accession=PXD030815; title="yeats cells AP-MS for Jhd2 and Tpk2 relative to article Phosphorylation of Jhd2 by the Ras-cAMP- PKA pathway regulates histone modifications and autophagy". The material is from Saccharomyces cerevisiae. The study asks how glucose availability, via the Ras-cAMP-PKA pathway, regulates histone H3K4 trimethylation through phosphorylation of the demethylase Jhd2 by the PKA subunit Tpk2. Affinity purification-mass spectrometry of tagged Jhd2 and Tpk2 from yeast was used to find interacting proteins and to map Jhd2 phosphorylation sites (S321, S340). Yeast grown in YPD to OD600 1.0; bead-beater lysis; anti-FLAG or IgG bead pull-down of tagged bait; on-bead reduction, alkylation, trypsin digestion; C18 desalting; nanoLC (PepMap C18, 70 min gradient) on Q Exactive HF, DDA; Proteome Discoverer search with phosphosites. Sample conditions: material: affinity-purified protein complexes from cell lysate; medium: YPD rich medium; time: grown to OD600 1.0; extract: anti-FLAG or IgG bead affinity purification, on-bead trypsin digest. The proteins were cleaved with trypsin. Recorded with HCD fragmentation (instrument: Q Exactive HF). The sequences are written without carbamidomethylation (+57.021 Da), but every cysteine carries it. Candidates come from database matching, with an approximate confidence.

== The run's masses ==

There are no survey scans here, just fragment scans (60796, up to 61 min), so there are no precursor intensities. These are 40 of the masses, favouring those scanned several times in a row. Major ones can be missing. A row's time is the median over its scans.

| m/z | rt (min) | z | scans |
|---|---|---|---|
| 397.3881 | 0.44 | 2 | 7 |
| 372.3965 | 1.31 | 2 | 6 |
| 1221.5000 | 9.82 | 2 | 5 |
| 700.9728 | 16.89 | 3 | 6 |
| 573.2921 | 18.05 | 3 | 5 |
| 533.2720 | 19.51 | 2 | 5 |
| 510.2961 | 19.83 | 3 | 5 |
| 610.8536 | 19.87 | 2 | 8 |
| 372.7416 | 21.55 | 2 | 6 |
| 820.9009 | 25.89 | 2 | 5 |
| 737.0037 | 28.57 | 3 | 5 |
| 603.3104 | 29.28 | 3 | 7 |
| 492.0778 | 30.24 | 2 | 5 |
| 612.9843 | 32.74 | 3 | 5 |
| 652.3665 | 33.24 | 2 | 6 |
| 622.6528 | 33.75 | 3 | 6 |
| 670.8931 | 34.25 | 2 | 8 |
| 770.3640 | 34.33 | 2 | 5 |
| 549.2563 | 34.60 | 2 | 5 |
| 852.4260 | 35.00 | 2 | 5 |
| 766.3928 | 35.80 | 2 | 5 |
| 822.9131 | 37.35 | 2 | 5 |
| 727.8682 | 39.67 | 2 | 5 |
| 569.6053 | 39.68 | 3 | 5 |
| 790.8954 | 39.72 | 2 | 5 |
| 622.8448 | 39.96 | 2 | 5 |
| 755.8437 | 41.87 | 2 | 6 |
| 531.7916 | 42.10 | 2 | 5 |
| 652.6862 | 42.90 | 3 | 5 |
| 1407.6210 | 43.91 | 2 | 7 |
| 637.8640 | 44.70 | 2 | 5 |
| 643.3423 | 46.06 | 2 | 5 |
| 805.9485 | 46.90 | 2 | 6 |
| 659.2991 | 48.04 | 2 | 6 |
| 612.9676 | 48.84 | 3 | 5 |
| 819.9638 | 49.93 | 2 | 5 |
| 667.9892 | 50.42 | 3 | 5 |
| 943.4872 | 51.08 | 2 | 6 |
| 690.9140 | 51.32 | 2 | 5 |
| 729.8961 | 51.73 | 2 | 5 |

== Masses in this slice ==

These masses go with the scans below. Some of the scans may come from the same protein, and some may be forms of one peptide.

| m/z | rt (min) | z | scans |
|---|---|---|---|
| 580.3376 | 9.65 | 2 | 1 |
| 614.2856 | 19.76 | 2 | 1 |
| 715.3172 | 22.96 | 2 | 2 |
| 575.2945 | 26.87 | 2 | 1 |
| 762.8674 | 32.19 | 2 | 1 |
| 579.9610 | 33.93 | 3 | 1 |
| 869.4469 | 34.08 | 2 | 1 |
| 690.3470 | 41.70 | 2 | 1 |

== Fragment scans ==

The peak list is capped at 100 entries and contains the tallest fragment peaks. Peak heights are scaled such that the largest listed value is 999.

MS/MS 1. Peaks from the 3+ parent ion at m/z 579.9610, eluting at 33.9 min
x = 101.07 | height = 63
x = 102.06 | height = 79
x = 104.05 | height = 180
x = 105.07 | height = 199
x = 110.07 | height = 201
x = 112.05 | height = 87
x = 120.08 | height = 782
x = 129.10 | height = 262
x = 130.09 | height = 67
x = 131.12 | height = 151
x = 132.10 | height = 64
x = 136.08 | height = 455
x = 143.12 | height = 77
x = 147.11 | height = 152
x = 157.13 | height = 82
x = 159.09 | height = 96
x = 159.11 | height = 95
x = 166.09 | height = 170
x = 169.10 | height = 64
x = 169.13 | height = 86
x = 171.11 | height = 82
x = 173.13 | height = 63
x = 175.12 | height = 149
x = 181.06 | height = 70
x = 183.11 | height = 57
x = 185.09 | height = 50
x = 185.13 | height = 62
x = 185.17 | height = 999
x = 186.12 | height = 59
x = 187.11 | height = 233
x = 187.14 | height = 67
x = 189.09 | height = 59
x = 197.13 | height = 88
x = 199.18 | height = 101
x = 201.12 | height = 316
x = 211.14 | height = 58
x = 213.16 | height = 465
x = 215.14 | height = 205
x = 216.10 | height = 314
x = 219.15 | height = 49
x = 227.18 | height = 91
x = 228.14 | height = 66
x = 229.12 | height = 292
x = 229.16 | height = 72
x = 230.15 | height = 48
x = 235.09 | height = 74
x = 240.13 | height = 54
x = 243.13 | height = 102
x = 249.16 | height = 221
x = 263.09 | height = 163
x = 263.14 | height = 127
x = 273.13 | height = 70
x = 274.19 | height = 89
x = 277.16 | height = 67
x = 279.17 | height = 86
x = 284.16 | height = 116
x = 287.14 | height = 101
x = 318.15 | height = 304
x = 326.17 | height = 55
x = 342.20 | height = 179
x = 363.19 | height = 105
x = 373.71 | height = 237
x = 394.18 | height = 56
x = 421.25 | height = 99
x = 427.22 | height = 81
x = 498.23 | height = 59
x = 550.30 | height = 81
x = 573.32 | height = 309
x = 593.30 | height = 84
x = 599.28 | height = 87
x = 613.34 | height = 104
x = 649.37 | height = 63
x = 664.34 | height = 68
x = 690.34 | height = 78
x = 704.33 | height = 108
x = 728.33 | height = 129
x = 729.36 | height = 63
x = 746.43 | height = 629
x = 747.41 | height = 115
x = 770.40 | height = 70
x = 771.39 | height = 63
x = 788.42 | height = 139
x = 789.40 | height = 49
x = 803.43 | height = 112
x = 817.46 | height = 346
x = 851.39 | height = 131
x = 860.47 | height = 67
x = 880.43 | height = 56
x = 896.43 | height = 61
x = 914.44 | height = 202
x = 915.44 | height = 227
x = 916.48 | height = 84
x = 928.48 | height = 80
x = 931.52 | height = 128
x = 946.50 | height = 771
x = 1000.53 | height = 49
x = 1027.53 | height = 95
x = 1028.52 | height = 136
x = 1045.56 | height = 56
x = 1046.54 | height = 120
Shortlist: {"TKEVMDFVNTPLTDK": 0.90}
From: RNA polymerase-associated protein RTF1 (RTF1, P53064)
Assignments:
  147.11 y1
  363.19 y3
  573.32 y5
  788.42 y7
  690.34 y12^2
  230.15 b2
  704.33 b6
  851.39 b7
  129.10 y1-H2O
  130.09 y1-NH3
  770.40 y7-H2O
  771.39 y7-NH3
  102.06 imm. E
  104.05 imm. M
  120.08 imm. F

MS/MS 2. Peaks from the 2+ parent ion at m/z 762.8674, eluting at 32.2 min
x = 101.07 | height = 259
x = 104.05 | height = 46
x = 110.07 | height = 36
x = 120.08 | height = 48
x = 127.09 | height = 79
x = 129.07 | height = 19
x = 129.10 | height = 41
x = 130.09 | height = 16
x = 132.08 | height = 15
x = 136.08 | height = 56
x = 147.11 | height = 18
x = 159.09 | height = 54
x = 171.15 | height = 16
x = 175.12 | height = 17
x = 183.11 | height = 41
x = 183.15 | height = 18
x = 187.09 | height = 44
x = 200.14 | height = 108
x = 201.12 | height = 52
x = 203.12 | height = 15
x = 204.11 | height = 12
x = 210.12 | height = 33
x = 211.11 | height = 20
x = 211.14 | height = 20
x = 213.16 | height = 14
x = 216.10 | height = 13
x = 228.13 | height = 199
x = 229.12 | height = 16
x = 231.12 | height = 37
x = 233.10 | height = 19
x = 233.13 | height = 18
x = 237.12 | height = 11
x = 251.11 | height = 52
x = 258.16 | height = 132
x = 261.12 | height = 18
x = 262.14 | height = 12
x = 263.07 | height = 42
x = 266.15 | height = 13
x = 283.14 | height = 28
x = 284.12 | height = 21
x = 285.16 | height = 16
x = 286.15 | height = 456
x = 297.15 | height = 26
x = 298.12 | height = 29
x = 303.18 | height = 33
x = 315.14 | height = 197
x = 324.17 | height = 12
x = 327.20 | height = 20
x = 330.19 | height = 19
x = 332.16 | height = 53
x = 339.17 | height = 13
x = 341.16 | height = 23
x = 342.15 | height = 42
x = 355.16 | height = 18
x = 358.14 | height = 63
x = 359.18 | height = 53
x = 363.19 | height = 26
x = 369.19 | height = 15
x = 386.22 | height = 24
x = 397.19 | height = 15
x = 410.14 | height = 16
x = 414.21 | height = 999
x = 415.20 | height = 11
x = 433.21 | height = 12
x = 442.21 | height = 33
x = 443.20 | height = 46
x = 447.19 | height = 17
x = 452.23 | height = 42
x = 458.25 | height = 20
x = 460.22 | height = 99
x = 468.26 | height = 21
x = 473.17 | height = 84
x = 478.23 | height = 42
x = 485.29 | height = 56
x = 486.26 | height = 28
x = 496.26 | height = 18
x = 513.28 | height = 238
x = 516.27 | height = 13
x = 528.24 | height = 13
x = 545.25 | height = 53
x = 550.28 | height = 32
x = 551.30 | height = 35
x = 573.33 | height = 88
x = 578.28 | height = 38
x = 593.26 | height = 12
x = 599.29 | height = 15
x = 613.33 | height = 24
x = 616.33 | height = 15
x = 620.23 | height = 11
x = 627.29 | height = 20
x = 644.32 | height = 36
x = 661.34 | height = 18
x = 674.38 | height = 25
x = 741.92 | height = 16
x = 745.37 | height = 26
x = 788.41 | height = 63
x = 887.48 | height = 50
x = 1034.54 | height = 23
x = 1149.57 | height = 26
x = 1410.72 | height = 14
Against scan 1, this peptide measures about 213.14 Da lighter. Recurring here: that scan's y1, y3, y5 and y7.
Shortlist: {"EVM(ox)DFVNTPLTDK": 0.90}
From: RNA polymerase-associated protein RTF1 (RTF1, P53064)
Assignments:
  147.11 y1
  262.14 y2
  363.19 y3
  573.33 y5
  674.38 y6
  788.41 y7
  887.48 y8
  1034.54 y9
  1149.57 y10
  229.12 b2
  129.10 y1-H2O
  130.09 y1-NH3
  211.11 b2-H2O
  358.14 b3-H2O
  473.17 b4-H2O
  620.23 b5-H2O
  201.12 a2
  104.05 imm. M
  120.08 imm. F

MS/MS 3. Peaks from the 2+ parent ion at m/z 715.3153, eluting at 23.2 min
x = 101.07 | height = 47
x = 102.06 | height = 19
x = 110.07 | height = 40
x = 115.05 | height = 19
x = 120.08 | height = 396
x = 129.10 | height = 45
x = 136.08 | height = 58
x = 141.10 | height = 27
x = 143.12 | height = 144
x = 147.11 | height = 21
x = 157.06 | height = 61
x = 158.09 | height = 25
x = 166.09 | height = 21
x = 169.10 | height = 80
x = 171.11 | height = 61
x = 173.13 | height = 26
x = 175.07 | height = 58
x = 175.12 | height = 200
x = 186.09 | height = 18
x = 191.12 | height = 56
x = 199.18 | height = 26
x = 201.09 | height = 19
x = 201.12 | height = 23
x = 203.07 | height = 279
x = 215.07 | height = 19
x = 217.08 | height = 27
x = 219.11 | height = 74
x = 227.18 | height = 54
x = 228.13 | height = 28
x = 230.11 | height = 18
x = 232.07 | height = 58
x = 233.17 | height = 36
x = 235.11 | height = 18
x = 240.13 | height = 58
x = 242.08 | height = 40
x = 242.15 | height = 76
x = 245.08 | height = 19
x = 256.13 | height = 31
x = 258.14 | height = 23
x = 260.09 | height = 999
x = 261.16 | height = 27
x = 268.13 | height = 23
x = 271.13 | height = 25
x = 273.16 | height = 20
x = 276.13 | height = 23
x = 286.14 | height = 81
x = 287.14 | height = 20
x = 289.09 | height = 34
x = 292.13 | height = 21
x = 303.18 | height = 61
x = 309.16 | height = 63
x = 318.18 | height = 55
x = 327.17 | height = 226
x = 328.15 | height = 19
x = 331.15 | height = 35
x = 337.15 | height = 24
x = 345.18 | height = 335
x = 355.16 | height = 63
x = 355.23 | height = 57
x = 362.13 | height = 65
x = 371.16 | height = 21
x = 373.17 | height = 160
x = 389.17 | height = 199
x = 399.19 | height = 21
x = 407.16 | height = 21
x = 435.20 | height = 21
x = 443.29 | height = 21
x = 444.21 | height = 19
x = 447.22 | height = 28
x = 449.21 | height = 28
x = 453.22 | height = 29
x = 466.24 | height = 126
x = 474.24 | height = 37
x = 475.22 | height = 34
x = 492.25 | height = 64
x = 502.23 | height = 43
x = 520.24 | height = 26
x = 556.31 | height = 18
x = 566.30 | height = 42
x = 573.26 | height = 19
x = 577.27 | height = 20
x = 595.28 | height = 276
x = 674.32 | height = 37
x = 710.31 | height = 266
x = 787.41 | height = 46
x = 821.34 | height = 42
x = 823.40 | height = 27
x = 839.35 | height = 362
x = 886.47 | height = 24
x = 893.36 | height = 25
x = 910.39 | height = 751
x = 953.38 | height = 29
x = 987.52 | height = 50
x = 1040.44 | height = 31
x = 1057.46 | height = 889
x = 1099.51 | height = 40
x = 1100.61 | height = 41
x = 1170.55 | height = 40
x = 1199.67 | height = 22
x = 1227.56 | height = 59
Shortlist: {"SDGLFAEDEYQR": 0.99}
From: RNA polymerase-associated protein RTF1 (RTF1, P53064)
Assignments:
  175.12 y1
  303.18 y2
  466.24 y3
  595.28 y4
  710.31 y5
  839.35 y6
  910.39 y7
  1057.46 y8
  1170.55 y9
  1227.56 y10
  203.07 b2
  260.09 b3
  373.17 b4
  520.24 b5
  158.09 y1-NH3
  449.21 y3-NH3
  577.27 y4-H2O
  821.34 y6-H2O
  893.36 y7-NH3
  1040.44 y8-NH3
  242.08 b3-H2O
  355.16 b4-H2O
  502.23 b5-H2O
  573.26 b6-H2O
  175.07 a2
  345.18 a4
  492.25 a5
  143.12 GL-CO internal
  171.11 GL internal
  191.12 FA-CO internal
  201.09 AE internal
  217.08 ED-CO internal
  219.11 FA internal
  233.17 LF-CO internal
  245.08 ED internal
  261.16 LF internal
  318.18 GLF internal
  101.07 imm. Q
  102.06 imm. E
  120.08 imm. F
  136.08 imm. Y

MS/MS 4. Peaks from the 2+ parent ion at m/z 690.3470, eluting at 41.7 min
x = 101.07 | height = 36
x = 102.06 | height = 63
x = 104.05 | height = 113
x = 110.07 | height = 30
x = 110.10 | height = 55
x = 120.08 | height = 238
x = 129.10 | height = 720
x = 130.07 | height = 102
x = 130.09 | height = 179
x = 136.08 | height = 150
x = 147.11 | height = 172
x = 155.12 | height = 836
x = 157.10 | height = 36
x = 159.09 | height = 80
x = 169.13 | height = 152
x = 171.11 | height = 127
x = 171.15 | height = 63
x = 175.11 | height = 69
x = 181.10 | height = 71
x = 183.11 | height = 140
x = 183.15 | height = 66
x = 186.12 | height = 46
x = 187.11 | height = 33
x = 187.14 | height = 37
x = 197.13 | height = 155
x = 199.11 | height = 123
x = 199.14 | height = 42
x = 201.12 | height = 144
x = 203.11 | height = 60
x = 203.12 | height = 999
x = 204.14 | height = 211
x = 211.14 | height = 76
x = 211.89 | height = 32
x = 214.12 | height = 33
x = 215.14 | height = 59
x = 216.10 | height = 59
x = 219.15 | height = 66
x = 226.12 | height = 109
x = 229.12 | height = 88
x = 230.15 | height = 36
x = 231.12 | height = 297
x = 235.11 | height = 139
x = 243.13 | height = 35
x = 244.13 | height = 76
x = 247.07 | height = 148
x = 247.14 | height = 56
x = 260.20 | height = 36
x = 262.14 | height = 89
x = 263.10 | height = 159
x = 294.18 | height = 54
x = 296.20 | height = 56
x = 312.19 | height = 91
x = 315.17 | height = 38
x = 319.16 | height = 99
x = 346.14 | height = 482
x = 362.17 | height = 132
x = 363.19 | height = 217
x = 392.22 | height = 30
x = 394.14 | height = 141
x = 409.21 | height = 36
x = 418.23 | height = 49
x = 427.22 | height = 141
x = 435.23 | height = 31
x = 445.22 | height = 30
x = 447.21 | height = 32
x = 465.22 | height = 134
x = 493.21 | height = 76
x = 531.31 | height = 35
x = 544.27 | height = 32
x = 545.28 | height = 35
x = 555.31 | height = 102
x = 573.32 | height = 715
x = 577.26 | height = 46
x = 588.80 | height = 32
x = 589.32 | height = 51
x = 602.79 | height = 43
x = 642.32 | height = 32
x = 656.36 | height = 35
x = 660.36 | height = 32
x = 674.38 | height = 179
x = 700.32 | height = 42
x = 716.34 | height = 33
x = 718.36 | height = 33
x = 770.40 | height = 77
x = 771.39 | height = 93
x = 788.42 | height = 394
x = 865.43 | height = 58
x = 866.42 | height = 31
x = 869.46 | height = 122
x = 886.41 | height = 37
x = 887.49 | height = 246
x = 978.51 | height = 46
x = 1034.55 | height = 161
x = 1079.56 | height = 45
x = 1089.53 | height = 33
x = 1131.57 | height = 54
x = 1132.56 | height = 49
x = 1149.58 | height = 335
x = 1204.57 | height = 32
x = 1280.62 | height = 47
Relative to scan 1, the neutral mass is about 358.18 Da lighter. Recurring here: scan 1's y1, y3, y5 and y7. Moved by the same mass: scan 1's b6 to 346.14 (b3 here), b7 to 493.21 (b4 here).
Shortlist: {"VMDFVNTPLTDK": 0.99}
From: RNA polymerase-associated protein RTF1 (RTF1, P53064)
Assignments:
  147.11 y1
  262.14 y2
  363.19 y3
  573.32 y5
  674.38 y6
  788.42 y7
  887.49 y8
  1034.55 y9
  1149.58 y10
  1280.62 y11
  231.12 b2
  346.14 b3
  493.21 b4
  129.10 y1-H2O
  130.09 y1-NH3
  244.13 y2-H2O
  555.31 y5-H2O
  656.36 y6-H2O
  770.40 y7-H2O
  771.39 y7-NH3
  1131.57 y10-H2O
  1132.56 y10-NH3
  886.41 b8-H2O
  203.12 a2
  465.22 a4
  171.11 TP-CO internal
  181.10 TP-H2O internal
  183.15 PL-CO internal
  186.12 VN-CO internal
  187.14 LT-CO internal
  197.13 LT-H2O internal
  199.11 TP internal
  211.14 PL internal
  214.12 VN internal
  215.14 LT internal
  216.10 NT internal
  219.15 FV-CO internal
  235.11 DF-CO internal
  247.07 MD internal
  247.14 FV internal
  263.10 DF internal
  294.18 TPL-H2O internal
  312.19 TPL internal
  315.17 VNT internal
  362.17 DFV internal
  394.14 MDF internal
  427.22 PLTD internal
  104.05 imm. M
  120.08 imm. F

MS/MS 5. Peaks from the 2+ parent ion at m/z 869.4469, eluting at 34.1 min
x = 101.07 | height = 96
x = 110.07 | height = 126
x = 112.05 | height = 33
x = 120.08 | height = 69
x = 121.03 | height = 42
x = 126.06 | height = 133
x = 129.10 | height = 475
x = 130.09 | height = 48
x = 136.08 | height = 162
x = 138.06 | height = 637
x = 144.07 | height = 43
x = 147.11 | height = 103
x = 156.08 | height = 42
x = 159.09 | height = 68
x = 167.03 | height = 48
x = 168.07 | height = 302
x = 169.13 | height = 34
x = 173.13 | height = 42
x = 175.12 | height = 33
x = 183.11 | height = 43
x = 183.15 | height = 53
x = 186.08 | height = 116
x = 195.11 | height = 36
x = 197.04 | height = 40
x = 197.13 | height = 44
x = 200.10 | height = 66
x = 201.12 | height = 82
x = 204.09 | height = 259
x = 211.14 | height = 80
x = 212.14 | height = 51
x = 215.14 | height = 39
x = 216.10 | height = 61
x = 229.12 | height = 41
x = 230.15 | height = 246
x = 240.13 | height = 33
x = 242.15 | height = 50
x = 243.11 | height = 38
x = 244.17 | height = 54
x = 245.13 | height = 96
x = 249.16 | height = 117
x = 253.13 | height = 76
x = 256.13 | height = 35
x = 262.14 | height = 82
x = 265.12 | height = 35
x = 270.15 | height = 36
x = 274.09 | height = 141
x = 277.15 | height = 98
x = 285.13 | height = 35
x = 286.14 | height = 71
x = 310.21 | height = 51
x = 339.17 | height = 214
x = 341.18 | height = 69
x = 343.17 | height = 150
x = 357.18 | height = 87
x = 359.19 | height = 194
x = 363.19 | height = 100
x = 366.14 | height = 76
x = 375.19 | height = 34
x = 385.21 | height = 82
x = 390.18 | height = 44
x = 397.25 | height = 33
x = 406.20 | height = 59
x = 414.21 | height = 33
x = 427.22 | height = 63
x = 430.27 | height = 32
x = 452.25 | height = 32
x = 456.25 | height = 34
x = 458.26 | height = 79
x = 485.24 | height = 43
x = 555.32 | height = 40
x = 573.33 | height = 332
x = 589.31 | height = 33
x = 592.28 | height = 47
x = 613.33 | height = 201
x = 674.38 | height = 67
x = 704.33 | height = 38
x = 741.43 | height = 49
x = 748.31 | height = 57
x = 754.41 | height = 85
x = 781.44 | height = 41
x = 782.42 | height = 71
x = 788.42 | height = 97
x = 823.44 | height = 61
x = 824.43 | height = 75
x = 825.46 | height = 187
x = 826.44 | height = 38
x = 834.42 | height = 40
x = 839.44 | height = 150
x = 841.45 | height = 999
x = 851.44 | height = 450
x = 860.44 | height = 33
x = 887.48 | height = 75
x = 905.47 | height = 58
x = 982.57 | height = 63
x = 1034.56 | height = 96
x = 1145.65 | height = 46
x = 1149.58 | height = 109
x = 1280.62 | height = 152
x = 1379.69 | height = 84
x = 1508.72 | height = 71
The same neutral mass as scan 1, at another charge and at about the same time. Recurring here: that scan's b2, b6, y1, y3, y5 and y7.
Shortlist: {"TKEVMDFVNTPLTDK": 0.90}
From: RNA polymerase-associated protein RTF1 (RTF1, P53064)
Assignments:
  147.11 y1
  262.14 y2
  363.19 y3
  573.33 y5
  674.38 y6
  788.42 y7
  887.48 y8
  1034.56 y9
  1149.58 y10
  1280.62 y11
  1379.69 y12
  1508.72 y13
  230.15 b2
  359.19 b3
  458.26 b4
  589.31 b5
  704.33 b6
  129.10 y1-H2O
  130.09 y1-NH3
  555.32 y5-H2O
  212.14 b2-H2O
  341.18 b3-H2O
  430.27 a4
  860.44 p-H2O^2
  427.22 PLTD internal
  120.08 imm. F

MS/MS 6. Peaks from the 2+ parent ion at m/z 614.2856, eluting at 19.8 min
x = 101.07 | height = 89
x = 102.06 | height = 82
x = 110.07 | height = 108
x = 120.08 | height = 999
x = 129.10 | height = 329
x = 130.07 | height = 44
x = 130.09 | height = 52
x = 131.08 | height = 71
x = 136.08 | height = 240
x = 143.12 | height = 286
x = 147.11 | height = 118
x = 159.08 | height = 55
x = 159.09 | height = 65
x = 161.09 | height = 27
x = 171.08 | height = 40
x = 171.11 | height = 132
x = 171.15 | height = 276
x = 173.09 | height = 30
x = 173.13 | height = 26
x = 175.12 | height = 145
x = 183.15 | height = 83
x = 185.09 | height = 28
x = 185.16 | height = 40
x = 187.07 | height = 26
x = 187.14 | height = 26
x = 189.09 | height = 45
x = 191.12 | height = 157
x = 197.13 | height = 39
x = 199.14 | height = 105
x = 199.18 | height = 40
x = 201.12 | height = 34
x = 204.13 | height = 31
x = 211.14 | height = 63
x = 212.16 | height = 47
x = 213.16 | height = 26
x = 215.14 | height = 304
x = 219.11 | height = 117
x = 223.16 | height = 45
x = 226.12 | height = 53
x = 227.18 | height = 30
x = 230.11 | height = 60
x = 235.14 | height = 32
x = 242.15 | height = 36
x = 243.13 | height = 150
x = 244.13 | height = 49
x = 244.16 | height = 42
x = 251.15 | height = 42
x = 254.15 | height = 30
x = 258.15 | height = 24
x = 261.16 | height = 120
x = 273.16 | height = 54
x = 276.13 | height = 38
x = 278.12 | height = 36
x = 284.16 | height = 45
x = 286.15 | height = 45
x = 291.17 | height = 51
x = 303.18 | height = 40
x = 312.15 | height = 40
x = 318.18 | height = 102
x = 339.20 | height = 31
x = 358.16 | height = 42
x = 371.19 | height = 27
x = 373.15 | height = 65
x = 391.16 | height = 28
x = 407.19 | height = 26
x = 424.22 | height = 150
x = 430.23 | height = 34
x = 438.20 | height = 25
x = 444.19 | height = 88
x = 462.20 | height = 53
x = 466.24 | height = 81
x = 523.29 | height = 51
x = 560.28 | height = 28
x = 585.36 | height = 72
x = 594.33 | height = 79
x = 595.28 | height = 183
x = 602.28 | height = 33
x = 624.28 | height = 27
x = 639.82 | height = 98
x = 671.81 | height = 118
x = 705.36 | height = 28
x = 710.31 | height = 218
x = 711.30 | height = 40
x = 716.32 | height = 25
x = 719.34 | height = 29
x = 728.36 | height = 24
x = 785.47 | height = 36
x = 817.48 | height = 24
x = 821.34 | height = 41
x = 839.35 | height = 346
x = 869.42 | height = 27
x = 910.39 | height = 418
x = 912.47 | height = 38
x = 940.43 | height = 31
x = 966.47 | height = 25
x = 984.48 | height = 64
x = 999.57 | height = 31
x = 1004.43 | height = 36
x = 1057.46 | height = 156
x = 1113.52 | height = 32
Relative to scan 3, the neutral mass is about 202.06 Da lighter. Recurring here: scan 3's y1, y2, y3, y4, y5, y6, y7 and y8. Moved by the same mass: that scan's b4 to 171.11 (b2 here), b5 to 318.18 (b3 here).
Shortlist: {"GLFAEDEYQR": 0.99}
From: RNA polymerase-associated protein RTF1 (RTF1, P53064)
Assignments:
  175.12 y1
  303.18 y2
  466.24 y3
  595.28 y4
  710.31 y5
  839.35 y6
  910.39 y7
  1057.46 y8
  171.11 b2
  318.18 b3
  286.15 y2-NH3
  821.34 y6-H2O
  143.12 a2
  101.07 imm. Q
  102.06 imm. E
  120.08 imm. F
  136.08 imm. Y

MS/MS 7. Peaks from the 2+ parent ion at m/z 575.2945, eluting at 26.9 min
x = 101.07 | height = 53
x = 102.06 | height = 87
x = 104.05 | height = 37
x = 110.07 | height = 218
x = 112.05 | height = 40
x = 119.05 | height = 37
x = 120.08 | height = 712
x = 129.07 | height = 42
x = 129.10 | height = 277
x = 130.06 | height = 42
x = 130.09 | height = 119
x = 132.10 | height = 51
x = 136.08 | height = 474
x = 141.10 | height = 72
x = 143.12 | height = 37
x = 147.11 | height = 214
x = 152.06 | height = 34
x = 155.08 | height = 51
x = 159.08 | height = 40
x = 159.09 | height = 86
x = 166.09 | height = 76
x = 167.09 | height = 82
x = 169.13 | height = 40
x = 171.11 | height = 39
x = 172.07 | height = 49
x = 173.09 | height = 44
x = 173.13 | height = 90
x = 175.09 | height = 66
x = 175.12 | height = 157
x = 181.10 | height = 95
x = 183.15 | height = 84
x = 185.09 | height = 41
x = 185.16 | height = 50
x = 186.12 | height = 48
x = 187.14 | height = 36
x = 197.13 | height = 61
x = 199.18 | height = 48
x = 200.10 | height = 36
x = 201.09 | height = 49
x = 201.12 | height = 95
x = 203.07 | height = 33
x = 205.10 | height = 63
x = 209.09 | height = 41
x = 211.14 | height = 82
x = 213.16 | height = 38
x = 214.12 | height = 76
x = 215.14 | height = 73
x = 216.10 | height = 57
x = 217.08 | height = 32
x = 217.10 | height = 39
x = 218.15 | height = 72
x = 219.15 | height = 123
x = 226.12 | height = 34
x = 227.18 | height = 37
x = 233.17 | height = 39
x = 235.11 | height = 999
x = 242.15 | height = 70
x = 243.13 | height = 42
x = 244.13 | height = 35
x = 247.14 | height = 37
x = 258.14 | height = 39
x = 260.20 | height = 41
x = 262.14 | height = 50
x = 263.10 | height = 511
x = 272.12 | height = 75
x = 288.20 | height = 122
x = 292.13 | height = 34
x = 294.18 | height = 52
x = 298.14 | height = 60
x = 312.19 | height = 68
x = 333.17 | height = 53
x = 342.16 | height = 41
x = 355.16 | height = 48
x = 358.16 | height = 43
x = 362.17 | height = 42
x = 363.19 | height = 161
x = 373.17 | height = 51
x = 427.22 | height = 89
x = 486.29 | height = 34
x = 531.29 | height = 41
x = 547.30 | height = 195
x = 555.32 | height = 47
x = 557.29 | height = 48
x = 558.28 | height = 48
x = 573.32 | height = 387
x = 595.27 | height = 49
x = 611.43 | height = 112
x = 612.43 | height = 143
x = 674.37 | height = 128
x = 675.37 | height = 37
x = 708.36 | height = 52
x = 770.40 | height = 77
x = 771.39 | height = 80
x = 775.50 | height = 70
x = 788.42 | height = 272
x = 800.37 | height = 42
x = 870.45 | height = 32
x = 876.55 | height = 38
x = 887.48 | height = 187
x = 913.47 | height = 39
Relative to scan 4, the neutral mass is about 230.11 Da lighter. Recurring here: that scan's y1, y2, y3, y5, y6, y7 and y8. Shifted by that mass: that scan's b4 to 263.10 (b2 here).
Shortlist: {"DFVNTPLTDK": 0.99}
From: RNA polymerase-associated protein RTF1 (RTF1, P53064)
Assignments:
  147.11 y1
  262.14 y2
  363.19 y3
  573.32 y5
  674.37 y6
  788.42 y7
  887.48 y8
  263.10 b2
  362.17 b3
  129.10 y1-H2O
  130.09 y1-NH3
  244.13 y2-H2O
  555.32 y5-H2O
  770.40 y7-H2O
  771.39 y7-NH3
  870.45 y8-NH3
  235.11 a2
  183.15 PL-CO internal
  186.12 VN-CO internal
  187.14 LT-CO internal
  197.13 LT-H2O internal
  211.14 PL internal
  214.12 VN internal
  215.14 LT internal
  216.10 NT internal
  217.08 TD internal
  219.15 FV-CO internal
  247.14 FV internal
  294.18 TPL-H2O internal
  312.19 TPL internal
  427.22 PLTD internal
  120.08 imm. F

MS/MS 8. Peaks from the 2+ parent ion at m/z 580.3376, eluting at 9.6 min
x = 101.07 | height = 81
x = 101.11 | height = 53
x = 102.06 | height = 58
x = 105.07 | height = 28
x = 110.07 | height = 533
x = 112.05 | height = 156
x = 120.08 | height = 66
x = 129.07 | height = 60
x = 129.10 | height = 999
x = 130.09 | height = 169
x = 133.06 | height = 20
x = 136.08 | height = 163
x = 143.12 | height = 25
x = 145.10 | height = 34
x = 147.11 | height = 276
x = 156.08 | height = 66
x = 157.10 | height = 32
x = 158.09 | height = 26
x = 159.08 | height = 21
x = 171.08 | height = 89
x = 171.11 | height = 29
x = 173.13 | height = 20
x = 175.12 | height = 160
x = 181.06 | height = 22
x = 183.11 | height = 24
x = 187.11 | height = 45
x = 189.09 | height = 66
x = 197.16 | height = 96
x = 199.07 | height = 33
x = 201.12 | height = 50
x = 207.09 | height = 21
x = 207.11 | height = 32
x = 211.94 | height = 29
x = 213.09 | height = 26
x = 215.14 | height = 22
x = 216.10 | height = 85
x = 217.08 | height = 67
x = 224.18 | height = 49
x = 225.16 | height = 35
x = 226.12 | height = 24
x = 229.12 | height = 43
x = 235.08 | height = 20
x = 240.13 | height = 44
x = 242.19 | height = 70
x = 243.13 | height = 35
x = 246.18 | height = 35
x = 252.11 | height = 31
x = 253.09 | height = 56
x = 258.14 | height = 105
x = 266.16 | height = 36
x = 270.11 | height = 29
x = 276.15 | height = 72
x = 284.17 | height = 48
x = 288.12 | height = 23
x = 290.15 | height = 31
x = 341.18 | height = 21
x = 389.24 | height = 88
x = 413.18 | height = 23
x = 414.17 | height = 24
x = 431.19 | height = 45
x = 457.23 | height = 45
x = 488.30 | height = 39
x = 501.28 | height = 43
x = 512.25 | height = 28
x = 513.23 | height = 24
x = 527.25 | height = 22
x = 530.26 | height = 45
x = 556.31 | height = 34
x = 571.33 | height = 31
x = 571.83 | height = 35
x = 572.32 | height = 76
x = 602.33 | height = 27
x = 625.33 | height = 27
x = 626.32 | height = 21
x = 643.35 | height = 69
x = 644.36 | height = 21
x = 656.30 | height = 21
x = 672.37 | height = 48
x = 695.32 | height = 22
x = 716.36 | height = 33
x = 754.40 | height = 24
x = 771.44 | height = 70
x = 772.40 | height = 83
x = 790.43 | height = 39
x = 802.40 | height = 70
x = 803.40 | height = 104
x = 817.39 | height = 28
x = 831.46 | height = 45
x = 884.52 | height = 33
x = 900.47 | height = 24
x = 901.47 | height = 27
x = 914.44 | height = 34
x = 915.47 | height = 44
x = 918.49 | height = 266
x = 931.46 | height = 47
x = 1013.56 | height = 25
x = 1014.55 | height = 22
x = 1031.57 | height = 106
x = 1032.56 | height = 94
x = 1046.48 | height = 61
Shortlist: {"KLSGTNAVLEK": 0.99}
From: RNA polymerase-associated protein RTF1 (RTF1, P53064)
Assignments:
  147.11 y1
  276.15 y2
  389.24 y3
  831.46 y8
  918.49 y9
  1031.57 y10
  242.19 b2
  672.37 b7
  771.44 b8
  884.52 b9
  1013.56 b10
  129.10 y1-H2O
  130.09 y1-NH3
  258.14 y2-H2O
  900.47 y9-H2O
  901.47 y9-NH3
  1014.55 y10-NH3
  224.18 b2-H2O
  225.16 b2-NH3
  101.11 a1
  571.33 p-H2O^2
  571.83 p-NH3^2
  102.06 imm. E

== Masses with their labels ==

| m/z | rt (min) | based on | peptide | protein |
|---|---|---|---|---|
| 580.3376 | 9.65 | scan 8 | KLSGTNAVLEK | RTF1 |
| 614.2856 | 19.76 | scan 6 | GLFAEDEYQR | RTF1 |
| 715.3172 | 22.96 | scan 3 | SDGLFAEDEYQR | RTF1 |
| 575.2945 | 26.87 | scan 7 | DFVNTPLTDK | RTF1 |
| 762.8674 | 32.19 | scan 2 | EVM(ox)DFVNTPLTDK | RTF1 |
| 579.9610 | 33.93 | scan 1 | TKEVMDFVNTPLTDK | RTF1 |
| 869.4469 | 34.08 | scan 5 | TKEVMDFVNTPLTDK | RTF1 |
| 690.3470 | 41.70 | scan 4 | VMDFVNTPLTDK | RTF1 |

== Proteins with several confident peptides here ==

- Scans 1, 2, 3, 4, 5, 6, 7 and 8: 7 peptides of RNA polymerase-associated protein RTF1 (RTF1, P53064). These scans cover residues 329-340, 362-376 and 391-401 of its 558 residues.